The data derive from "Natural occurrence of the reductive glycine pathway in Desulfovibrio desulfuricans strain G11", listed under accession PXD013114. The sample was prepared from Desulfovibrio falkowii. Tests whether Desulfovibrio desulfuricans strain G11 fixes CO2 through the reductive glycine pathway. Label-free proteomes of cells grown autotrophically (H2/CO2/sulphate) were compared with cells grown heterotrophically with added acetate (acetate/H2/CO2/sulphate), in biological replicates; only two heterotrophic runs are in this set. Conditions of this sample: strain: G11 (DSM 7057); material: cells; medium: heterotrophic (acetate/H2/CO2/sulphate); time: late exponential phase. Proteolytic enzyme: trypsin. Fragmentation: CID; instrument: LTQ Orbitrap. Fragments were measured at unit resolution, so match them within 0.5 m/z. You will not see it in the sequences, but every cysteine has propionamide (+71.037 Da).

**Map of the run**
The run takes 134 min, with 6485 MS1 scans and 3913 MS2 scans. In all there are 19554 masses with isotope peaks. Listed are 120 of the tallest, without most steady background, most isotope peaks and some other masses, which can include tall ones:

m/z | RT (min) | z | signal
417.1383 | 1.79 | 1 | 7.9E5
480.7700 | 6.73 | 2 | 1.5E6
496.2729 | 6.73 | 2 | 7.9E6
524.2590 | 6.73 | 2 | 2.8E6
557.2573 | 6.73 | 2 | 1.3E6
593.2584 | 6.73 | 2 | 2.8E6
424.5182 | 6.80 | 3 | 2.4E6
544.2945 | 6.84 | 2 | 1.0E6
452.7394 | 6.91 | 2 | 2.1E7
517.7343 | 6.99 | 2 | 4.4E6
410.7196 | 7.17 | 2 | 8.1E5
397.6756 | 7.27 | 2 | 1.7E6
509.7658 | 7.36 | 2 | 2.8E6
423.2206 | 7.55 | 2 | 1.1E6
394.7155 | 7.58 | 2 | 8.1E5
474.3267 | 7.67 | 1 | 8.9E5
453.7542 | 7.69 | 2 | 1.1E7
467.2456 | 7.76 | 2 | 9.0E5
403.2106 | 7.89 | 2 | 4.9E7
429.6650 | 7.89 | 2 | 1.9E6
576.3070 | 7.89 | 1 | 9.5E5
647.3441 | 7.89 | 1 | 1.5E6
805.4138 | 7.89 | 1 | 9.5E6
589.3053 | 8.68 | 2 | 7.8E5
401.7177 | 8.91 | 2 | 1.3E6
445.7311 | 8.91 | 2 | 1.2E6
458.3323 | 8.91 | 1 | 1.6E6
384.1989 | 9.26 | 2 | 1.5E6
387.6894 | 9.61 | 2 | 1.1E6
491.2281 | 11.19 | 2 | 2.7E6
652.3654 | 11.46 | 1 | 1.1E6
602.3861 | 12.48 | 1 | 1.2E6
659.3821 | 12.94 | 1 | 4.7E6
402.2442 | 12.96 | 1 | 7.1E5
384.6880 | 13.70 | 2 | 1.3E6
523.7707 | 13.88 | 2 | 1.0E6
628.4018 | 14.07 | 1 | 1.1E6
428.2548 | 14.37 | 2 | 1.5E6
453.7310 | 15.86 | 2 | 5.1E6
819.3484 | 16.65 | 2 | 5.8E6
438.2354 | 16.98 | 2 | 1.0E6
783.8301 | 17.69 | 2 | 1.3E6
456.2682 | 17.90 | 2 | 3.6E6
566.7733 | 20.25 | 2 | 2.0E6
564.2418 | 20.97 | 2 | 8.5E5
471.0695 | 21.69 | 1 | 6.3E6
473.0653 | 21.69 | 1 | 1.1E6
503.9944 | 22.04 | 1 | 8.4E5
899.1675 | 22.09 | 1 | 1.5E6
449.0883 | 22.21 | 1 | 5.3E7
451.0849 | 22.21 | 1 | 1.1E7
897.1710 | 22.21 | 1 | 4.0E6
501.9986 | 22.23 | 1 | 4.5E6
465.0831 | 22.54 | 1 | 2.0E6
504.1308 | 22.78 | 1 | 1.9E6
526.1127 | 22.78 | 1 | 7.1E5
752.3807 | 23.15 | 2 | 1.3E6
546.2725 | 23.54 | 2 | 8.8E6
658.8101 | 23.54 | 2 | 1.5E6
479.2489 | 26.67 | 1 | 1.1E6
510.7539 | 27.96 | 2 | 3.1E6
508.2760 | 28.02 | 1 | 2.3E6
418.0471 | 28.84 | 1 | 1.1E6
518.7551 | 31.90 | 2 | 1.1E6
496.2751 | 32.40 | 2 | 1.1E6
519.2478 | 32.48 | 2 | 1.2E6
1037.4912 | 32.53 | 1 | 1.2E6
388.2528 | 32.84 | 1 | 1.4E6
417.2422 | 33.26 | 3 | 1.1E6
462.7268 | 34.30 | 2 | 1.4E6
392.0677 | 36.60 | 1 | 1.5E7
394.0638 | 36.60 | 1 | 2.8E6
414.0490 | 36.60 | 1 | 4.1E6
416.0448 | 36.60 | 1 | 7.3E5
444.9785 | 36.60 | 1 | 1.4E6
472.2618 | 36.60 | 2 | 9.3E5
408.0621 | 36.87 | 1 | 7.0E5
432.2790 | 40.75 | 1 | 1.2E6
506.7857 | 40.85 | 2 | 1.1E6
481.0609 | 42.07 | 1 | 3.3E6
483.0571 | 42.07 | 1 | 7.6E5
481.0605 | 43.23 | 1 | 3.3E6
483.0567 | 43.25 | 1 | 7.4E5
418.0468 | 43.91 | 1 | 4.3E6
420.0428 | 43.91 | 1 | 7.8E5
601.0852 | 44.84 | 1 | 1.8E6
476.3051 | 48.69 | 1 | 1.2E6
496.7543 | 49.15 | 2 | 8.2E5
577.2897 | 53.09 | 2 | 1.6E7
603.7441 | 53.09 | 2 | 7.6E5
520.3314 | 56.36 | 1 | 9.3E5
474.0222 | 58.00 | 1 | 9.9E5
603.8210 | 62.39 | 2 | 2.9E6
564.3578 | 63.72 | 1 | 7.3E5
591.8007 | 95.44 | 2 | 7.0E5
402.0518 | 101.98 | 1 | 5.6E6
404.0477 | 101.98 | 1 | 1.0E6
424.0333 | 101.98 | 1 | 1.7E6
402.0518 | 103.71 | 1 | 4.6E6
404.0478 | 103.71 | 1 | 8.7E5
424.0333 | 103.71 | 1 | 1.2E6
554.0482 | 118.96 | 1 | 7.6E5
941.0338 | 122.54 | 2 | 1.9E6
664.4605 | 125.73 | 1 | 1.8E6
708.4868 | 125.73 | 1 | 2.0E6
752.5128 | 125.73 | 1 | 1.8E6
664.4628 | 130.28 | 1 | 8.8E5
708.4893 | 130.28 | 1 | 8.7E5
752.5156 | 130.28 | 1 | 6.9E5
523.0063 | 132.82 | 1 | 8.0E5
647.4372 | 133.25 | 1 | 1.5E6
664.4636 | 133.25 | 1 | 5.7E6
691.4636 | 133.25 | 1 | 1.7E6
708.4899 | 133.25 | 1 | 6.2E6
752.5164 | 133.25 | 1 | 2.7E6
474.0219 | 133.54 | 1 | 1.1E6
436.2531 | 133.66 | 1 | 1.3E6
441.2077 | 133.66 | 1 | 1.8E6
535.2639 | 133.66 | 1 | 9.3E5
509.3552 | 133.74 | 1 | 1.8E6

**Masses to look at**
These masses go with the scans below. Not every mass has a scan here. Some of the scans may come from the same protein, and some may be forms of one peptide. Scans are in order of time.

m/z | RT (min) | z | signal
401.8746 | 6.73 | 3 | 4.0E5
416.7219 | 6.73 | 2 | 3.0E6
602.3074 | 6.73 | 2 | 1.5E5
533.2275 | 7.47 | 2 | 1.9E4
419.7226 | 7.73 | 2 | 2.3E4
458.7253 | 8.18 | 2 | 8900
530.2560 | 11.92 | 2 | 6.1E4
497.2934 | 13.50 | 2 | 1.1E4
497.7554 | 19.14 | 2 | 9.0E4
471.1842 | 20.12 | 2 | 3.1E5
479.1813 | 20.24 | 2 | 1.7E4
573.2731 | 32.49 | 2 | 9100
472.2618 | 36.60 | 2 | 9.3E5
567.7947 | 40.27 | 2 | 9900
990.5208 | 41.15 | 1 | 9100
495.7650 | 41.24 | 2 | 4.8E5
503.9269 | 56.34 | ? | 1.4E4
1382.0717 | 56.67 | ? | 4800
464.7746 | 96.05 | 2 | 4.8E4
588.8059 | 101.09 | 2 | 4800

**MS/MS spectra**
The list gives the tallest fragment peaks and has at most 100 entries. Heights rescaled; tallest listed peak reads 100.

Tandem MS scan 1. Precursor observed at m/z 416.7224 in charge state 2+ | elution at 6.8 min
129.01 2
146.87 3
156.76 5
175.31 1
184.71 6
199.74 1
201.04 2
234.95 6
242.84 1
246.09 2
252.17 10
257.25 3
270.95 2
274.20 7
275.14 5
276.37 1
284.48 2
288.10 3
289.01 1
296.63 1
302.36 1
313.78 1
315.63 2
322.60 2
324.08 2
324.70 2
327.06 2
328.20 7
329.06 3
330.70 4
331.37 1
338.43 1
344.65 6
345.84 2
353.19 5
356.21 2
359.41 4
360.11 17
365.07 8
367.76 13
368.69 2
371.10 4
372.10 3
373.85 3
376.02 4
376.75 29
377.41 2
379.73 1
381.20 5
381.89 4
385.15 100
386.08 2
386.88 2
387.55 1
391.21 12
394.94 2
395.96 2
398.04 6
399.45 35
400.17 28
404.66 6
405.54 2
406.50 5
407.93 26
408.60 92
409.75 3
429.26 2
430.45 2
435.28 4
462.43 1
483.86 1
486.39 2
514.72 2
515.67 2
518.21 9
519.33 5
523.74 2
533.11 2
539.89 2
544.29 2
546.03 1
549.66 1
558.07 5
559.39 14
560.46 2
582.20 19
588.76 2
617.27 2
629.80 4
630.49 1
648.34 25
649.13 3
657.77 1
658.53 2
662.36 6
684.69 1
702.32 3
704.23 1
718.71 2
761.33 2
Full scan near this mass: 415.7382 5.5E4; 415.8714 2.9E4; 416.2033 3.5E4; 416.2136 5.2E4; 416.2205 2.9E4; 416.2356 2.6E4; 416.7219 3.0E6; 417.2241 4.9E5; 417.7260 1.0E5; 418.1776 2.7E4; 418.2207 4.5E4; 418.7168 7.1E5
Top hit: ALEDEKK
Estimated probability: 90%
Close rivals: none in contention
Labelled peaks:
- 257.25: y2-H2O
- 407.93: p-H2O++
- 408.60: p-NH3++
- 429.26: b4
- 648.34: y5

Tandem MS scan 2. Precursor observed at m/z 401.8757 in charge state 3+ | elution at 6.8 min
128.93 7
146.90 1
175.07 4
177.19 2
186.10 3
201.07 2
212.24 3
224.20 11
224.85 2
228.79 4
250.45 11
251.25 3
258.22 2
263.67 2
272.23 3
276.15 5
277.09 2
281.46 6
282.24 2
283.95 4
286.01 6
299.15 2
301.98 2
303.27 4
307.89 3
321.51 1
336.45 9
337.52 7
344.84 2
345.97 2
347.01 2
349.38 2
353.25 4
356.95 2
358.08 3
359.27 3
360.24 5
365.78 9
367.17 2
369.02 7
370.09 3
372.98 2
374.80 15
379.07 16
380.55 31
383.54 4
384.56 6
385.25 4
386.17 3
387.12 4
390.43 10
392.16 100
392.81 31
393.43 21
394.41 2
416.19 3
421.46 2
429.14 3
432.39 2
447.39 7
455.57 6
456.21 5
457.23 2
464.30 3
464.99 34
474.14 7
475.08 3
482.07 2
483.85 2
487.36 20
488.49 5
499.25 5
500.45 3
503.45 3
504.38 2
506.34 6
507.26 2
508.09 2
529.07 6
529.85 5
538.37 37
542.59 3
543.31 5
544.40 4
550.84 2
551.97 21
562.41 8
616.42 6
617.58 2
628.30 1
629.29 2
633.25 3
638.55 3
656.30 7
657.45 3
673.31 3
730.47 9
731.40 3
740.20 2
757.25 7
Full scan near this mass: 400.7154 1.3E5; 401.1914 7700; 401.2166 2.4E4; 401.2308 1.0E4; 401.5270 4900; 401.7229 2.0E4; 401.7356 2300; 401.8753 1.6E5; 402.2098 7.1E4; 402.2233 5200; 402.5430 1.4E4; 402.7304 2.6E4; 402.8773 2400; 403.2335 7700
Top hit: KM(ox)PTPADSGKR
Estimated probability: 99%
Close rivals: none in contention
Labelled peaks:
- 224.20: y4++
- 276.15: b2
- 303.27: y2
- 360.24: y3
- 365.78: y7++
- 379.07: b7++
- 447.39: y4
- 464.99: y9++
- 538.37: y10++
- 562.41: y5
- 730.47: y7
- 731.40: y7 M+1

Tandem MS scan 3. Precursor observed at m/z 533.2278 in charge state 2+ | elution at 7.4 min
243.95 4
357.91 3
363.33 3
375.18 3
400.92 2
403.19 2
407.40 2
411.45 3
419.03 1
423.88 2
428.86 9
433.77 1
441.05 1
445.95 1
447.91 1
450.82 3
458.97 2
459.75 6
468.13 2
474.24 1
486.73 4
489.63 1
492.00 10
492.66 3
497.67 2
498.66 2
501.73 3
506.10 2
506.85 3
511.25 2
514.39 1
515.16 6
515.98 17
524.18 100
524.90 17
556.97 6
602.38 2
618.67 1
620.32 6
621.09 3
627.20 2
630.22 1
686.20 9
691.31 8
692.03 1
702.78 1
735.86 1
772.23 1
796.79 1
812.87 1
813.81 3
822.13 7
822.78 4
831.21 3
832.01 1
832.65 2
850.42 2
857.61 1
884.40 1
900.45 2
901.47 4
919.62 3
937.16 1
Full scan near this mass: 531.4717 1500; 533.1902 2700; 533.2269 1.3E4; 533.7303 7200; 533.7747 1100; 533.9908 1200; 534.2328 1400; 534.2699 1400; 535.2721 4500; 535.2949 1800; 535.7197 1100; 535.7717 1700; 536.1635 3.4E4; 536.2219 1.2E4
Top hit: QDMAQEKSE
Estimated probability: 99%
Close rivals: none in contention
Labelled peaks:
- 243.95: b2
- 357.91: b3-NH3
- 375.18: b3
- 492.00: y4
- 524.18: p-H2O++
- 620.32: y5
- 686.20: b6-NH3
- 691.31: y6
- 831.21: b7
- 832.01: b7 M+1
- 900.45: b8-H2O

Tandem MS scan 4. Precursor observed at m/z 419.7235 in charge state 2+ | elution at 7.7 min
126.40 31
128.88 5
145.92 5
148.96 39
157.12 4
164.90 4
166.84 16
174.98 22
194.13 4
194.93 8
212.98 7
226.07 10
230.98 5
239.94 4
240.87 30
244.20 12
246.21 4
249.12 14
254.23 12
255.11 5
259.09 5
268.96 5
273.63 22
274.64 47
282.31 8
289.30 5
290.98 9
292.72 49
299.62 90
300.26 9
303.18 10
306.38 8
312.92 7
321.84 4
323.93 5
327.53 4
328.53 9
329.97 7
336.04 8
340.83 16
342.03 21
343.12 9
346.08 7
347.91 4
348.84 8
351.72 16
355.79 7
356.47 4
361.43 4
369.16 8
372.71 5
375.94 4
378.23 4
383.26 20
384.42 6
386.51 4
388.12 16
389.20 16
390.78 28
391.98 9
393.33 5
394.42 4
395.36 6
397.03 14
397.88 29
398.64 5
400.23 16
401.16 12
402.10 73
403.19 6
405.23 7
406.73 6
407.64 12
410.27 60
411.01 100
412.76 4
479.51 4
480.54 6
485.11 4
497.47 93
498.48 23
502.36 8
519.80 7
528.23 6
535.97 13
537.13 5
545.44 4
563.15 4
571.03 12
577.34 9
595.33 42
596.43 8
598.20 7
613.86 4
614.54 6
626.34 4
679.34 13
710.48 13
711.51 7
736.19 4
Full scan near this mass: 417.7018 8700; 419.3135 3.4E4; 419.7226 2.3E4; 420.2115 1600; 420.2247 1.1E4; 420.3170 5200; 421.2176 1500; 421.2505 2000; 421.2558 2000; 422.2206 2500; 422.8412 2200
Top hit: (pyro)-QETPRPK
Estimated probability: 40%
Close rivals: none in contention
Labelled peaks:
- 212.98: a2
- 226.07: y2-H2O
- 240.87: b2
- 244.20: y2
- 249.12: y4++
- 299.62: y5++
- 342.03: b3
- 383.26: y3-NH3
- 384.42: y3-NH3 M+1
- 400.23: y3
- 411.01: p-H2O++
- 497.47: y4
- 498.48: y4 M+1
- 577.34: b5-H2O
- 595.33: b5
- 596.43: b5 M+1

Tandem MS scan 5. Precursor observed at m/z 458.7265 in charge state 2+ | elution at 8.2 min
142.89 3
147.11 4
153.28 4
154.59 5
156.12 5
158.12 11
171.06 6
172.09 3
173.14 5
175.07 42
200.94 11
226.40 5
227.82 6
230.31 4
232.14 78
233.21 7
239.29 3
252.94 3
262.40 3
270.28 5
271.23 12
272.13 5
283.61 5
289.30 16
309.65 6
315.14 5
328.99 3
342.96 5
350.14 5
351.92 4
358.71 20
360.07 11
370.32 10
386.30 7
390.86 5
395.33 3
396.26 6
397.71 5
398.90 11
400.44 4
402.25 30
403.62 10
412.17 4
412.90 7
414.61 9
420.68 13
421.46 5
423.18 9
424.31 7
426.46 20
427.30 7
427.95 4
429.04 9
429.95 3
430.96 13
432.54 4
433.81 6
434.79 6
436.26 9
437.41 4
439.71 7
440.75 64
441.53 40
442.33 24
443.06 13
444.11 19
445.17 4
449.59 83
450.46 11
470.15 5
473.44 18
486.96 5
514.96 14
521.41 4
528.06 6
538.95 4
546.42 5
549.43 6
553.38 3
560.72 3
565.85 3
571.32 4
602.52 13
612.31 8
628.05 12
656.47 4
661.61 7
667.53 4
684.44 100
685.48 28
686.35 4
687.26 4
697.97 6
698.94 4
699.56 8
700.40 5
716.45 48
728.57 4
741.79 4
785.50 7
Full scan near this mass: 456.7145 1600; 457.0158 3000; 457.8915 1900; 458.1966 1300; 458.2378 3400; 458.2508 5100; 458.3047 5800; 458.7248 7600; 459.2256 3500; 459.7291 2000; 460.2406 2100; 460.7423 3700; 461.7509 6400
Top hit: AENEAINR
Estimated probability: 99%
Close rivals: none in contention
Labelled peaks:
- 158.12: y1-NH3
- 173.14: a2
- 175.07: y1
- 200.94: b2
- 271.23: y2-H2O
- 289.30: y2
- 315.14: b3
- 358.71: y6++
- 402.25: y3
- 423.18: y7++
- 444.11: b4
- 445.17: b4 M+1
- 449.59: p-H2O++
- 473.44: y4
- 602.52: y5
- 716.45: y6

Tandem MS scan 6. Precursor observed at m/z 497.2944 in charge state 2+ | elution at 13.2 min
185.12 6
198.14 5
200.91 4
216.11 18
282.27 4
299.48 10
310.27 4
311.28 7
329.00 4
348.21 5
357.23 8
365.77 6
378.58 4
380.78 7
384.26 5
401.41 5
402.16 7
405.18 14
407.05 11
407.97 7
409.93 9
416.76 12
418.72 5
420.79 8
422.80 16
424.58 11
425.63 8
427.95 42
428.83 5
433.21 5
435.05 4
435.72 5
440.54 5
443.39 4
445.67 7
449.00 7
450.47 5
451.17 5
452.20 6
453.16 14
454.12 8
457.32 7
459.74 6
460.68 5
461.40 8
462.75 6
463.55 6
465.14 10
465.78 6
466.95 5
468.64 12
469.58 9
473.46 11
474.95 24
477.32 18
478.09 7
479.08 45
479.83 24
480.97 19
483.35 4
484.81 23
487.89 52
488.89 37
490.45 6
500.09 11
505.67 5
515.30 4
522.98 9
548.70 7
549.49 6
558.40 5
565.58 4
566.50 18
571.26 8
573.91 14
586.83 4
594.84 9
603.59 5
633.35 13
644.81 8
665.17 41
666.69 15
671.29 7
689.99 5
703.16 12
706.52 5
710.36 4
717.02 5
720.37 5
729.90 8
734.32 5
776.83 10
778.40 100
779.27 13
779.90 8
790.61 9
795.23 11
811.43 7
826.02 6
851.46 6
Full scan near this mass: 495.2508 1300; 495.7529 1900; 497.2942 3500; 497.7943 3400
Top hit: SKLVAPHGGK
Estimated probability: 65%
Close rivals: none in contention
Labelled peaks:
- 198.14: b2-H2O
- 216.11: b2
- 427.95: b4
- 428.83: b4 M+1
- 487.89: p-H2O++
- 665.17: y7
- 778.40: y8
- 779.27: y8 M+1

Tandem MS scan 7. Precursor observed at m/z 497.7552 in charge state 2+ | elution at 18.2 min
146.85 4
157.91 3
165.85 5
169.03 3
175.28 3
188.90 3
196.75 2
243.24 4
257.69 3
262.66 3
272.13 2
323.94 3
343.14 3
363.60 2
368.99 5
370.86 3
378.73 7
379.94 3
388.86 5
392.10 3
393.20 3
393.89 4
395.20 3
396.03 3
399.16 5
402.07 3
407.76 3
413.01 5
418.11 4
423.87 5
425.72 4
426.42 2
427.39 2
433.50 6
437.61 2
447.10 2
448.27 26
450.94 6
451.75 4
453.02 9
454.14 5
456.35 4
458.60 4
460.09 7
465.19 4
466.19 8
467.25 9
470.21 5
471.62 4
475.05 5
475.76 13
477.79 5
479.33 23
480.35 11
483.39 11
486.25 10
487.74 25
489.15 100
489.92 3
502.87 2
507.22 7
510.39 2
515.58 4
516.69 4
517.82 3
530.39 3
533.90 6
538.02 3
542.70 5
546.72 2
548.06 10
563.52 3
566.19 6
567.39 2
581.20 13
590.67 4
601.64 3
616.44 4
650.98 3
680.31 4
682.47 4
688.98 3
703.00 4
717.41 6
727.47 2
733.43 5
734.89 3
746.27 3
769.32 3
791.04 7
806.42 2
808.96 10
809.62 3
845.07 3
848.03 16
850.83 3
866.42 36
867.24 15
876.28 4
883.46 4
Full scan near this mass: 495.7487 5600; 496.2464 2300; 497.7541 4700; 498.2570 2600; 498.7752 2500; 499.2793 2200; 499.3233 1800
Top hit: KGEVMATMK
Estimated probability: 95%
Close rivals: none in contention
Labelled peaks:
- 146.85: y1
- 157.91: a2
- 581.20: y5
- 808.96: y7
- 848.03: b8
- 866.42: y8
- 867.24: y8 M+1

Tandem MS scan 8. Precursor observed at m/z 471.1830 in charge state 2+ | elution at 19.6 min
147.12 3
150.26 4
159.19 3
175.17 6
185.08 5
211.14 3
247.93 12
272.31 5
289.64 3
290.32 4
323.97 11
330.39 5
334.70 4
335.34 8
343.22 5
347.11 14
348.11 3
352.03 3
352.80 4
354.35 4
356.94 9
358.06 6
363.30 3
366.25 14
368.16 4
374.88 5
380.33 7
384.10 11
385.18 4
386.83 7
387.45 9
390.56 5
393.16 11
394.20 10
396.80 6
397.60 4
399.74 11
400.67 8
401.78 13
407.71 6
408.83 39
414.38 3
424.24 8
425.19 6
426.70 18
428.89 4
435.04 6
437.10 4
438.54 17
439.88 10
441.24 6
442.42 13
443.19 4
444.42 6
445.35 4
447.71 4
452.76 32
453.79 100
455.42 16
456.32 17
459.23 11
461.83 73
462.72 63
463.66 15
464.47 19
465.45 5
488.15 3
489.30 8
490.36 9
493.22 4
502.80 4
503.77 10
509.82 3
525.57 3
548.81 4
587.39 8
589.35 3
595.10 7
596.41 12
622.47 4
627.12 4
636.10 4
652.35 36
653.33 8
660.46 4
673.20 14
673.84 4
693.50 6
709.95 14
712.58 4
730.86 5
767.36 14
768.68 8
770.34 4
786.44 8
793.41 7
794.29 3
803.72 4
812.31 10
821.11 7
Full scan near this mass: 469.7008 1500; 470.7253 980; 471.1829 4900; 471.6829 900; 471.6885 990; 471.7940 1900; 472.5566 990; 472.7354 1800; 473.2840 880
Top hit: CDGMASMR
Estimated probability: 99%
Close rivals: none in contention
Labelled peaks:
- 147.12: a1
- 175.17: y1
- 347.11: b3
- 393.16: y3
- 461.83: p-H2O++
- 652.35: y6
- 653.33: y6 M+1
- 767.36: y7

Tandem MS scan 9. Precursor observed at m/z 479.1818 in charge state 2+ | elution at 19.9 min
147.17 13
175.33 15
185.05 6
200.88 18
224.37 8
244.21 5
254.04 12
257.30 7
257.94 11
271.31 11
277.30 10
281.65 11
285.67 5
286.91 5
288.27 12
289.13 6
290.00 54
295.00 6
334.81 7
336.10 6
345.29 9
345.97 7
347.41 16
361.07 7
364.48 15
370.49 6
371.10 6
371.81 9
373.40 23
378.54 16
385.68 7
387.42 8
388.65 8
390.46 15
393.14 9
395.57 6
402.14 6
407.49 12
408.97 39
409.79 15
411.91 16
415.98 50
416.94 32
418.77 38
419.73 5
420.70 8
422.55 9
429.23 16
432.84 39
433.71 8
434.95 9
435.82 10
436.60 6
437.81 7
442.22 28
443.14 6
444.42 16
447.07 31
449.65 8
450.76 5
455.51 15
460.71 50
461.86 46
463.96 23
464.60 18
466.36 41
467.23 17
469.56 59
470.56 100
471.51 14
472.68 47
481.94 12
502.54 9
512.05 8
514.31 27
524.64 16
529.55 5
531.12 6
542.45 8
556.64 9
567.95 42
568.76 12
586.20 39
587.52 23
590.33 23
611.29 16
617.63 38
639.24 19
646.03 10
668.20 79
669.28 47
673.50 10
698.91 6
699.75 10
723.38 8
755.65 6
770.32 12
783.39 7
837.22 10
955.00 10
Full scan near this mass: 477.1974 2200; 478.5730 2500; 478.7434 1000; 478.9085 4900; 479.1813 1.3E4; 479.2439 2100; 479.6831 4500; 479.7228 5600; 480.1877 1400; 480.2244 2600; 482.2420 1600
Top hit: CDGM(ox)ASMR
Estimated probability: 80%
Close rivals: CDGMASM(ox)R (5%)
Localization is not certain.
Labelled peaks for the first candidate:
- 290.00: b2
- 334.81: y6++
- 393.14: y3
- 470.56: p-H2O++
- 611.29: y5
- 668.20: y6

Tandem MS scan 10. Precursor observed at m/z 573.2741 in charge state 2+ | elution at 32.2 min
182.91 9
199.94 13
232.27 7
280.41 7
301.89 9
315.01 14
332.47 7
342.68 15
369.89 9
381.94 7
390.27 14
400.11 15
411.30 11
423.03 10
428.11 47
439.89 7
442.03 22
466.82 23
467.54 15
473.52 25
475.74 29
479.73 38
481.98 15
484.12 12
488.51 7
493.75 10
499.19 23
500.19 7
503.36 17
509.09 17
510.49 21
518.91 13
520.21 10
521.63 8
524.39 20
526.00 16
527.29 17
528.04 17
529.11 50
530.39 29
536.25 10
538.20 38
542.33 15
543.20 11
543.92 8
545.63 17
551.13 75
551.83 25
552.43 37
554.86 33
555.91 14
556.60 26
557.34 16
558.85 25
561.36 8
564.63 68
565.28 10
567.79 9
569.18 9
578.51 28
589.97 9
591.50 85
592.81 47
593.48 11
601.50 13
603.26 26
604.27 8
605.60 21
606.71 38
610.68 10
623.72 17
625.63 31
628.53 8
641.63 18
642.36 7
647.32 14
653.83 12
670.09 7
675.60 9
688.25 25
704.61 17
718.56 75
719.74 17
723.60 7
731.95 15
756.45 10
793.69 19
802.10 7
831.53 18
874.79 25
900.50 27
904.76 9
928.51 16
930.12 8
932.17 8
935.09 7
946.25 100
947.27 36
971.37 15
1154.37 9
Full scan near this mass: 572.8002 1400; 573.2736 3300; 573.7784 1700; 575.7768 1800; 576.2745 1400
Top hit: AQDLDEEGLR
Estimated probability: 98%
Close rivals: none in contention
Labelled peaks:
- 182.91: b2-NH3
- 199.94: b2
- 315.01: b3
- 400.11: a4
- 428.11: b4
- 538.20: y9++
- 564.63: p-H2O++
- 603.26: y5
- 604.27: y5 M+1
- 718.56: y6
- 719.74: y6 M+1
- 831.53: y7
- 946.25: y8
- 947.27: y8 M+1
- 971.37: b9

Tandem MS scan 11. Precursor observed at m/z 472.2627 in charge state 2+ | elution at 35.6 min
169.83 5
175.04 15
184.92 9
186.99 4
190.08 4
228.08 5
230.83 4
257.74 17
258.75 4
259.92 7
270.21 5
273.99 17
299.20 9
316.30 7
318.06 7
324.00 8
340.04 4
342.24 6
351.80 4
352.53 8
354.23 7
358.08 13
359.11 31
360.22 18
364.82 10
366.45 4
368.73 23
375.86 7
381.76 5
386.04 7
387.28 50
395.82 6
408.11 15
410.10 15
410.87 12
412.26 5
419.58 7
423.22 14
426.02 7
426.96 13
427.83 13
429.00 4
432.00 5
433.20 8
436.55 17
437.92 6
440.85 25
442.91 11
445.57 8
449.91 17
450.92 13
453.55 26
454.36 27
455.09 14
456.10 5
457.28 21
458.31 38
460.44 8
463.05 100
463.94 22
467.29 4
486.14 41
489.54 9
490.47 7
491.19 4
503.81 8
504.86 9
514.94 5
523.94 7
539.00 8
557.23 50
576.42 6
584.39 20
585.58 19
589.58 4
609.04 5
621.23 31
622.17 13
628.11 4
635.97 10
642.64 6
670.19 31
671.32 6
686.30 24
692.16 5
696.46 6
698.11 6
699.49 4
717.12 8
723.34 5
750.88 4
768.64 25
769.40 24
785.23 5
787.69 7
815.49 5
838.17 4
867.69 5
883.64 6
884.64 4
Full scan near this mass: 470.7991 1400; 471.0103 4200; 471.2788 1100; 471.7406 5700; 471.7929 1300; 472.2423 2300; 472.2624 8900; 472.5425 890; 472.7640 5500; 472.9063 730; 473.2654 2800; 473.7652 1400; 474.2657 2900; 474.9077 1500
Top hit: AGEEVALVR
Estimated probability: 99%
Close rivals: none in contention
Labelled peaks:
- 175.04: y1
- 273.99: y2
- 387.28: y3
- 458.31: y4
- 463.05: p-H2O++
- 486.14: b5
- 557.23: y5 or b6
- 670.19: b7
- 671.32: b7 M+1
- 686.30: y6
- 815.49: y7

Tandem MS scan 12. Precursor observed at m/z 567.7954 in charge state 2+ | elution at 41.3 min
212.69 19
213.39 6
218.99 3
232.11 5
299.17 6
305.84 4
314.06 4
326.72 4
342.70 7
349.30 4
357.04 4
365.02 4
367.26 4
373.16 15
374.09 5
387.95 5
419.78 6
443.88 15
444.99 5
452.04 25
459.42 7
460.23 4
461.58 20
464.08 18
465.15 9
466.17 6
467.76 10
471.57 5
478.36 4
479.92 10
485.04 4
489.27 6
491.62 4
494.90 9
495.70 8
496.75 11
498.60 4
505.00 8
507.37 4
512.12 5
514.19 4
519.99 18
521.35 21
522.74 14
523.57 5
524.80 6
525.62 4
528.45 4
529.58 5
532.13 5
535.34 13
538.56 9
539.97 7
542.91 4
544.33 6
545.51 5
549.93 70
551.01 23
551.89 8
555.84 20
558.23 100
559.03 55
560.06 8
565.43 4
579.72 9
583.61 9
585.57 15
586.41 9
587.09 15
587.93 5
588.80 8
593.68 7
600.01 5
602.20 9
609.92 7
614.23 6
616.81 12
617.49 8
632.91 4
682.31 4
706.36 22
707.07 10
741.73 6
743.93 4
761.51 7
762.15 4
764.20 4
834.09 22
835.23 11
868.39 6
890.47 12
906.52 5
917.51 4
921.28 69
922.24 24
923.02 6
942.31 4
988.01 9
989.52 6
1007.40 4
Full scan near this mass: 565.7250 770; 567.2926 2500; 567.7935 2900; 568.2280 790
Top hit: VLSQGEFPEK selected as M+1
Estimated probability: 95%
Close rivals: none in contention
Labelled peaks:
- 373.16: y3
- 374.09: y3 M+1
- 485.04: b5
- 519.99: y4
- 558.23: p-H2O++
- 614.23: b6
- 706.36: y6
- 834.09: y7
- 835.23: y7 M+1
- 921.28: y8
- 922.24: y8 M+1

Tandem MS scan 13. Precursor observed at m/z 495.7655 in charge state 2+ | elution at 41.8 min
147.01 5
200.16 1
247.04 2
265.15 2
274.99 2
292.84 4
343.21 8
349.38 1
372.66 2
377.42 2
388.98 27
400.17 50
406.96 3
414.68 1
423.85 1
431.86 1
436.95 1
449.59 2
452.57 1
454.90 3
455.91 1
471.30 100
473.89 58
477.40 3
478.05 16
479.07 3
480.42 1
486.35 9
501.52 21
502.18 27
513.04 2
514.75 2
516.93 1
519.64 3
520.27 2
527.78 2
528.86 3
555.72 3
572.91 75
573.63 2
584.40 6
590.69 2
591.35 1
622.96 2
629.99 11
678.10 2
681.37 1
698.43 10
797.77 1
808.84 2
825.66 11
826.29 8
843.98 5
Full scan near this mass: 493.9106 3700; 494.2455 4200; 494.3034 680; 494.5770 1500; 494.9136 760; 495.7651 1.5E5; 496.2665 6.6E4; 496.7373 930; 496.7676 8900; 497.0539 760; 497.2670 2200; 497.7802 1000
Top hit: EYNIAGPVK
Estimated probability: 99%
Close rivals: none in contention
Labelled peaks:
- 147.01: y1
- 265.15: a2
- 343.21: y3
- 388.98: b3-H2O
- 400.17: y4
- 406.96: b3
- 471.30: y5
- 486.35: p-H2O++
- 502.18: b4-H2O
- 584.40: y6
- 698.43: y7
- 826.29: b8-H2O

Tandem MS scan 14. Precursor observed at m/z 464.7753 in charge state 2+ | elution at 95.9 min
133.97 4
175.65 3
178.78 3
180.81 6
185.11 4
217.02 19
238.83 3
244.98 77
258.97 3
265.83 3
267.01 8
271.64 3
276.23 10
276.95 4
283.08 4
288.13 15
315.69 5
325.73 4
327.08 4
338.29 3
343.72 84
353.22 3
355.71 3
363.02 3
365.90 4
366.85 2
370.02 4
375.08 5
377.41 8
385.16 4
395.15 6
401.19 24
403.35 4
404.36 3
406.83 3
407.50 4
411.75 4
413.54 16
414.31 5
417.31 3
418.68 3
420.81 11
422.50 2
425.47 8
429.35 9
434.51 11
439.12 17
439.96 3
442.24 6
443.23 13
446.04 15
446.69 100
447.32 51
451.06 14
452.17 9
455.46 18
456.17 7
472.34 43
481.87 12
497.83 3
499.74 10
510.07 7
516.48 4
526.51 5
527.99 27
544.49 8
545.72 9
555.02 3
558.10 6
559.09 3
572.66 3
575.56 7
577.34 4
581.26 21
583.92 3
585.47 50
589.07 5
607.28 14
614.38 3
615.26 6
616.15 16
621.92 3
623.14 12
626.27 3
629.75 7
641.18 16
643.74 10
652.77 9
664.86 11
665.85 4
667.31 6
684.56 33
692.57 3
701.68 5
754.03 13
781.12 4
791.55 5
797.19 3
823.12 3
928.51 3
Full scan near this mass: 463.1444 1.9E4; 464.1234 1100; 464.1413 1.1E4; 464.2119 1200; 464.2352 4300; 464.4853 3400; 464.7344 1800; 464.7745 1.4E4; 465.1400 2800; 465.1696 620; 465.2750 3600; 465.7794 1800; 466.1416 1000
Top hit: DEVLAILR
Estimated probability: 99%
Close rivals: none in contention
Labelled peaks:
- 217.02: a2
- 244.98: b2
- 288.13: y2
- 401.19: y3
- 439.12: b4-H2O
- 439.96: b4-H2O M+1
- 472.34: y4
- 510.07: b5-H2O
- 527.99: b5
- 585.47: y5
- 623.14: b6-H2O
- 641.18: b6
- 684.56: y6

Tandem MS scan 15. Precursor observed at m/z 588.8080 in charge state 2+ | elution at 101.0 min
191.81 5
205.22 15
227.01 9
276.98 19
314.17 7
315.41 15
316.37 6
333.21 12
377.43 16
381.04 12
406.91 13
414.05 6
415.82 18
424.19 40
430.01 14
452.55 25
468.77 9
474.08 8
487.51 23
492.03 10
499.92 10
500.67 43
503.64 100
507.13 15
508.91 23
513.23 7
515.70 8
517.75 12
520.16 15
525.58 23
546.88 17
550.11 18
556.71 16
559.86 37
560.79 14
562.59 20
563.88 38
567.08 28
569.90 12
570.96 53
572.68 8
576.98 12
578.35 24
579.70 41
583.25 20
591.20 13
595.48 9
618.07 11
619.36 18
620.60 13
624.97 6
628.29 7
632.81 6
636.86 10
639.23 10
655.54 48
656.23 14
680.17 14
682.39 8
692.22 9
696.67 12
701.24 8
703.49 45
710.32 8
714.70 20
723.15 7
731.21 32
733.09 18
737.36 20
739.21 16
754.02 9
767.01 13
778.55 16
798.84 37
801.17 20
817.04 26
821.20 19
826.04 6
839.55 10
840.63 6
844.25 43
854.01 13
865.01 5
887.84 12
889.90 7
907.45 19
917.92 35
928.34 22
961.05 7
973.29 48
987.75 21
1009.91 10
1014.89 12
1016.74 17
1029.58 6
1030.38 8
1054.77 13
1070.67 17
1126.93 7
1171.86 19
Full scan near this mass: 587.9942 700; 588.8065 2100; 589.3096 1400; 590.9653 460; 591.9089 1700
Top hit: GLVCCLLEGK
Estimated probability: 99%
Close rivals: none in contention
Labelled peaks:
- 333.21: y3
- 503.64: y8++
- 579.70: p-H2O++
- 618.07: b5
- 731.21: b6
- 733.09: y6
- 844.25: b7
- 907.45: y7
- 973.29: b8
- 1030.38: b9

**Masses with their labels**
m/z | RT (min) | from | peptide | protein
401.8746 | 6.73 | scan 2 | KM(ox)PTPADSGKR | sat
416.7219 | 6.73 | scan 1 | ALEDEKK | sat
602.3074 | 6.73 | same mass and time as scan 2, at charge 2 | KM(ox)PTPADSGKR | sat
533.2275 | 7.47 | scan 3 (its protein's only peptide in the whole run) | QDMAQEKSE | clpP (rests on one peptide)
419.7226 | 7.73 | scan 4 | (pyro)-QETPRPK (only a guess) | nusG, if the peptide is right
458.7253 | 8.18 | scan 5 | AENEAINR | Phosphatidylglycerol lysyltransferase domain-containing protein (A0ABQ0E6L7)
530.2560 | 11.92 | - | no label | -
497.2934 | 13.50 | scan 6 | SKLVAPHGGK (uncertain) | sat, if the peptide is right
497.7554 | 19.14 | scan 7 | KGEVMATMK | sat
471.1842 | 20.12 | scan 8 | CDGMASMR | sat
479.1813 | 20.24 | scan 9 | CDGM(ox)ASMR (site uncertain) | sat
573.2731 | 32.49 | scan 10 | AQDLDEEGLR | Phosphatidylglycerol lysyltransferase domain-containing protein (A0ABQ0E6L7)
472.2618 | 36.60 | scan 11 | AGEEVALVR | sat
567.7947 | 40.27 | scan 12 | VLSQGEFPEK selected as M+1 | sat
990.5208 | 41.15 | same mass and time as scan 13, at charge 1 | EYNIAGPVK | sat
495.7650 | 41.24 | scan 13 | EYNIAGPVK | sat
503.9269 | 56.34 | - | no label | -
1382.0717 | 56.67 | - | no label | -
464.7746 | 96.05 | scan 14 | DEVLAILR | sat
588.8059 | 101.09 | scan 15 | GLVCCLLEGK | sat

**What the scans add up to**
- Scans 1, 2, 7, 8, 9, 11, 12, 13, 14 and 15: 9 peptides of Sulfate adenylyltransferase (sat, A0ABQ0EAQ0). These scans cover residues 12-28, 99-116, 165-183, 325-335, 352-359 and 393-400 of its 423 residues. Scan 6 may belong here too.
- Scans 5 and 10: 2 peptides of Phosphatidylglycerol lysyltransferase domain-containing protein (Defa_07190, A0ABQ0E6L7). These scans cover residues 187-194 and 266-275 of its 297 residues.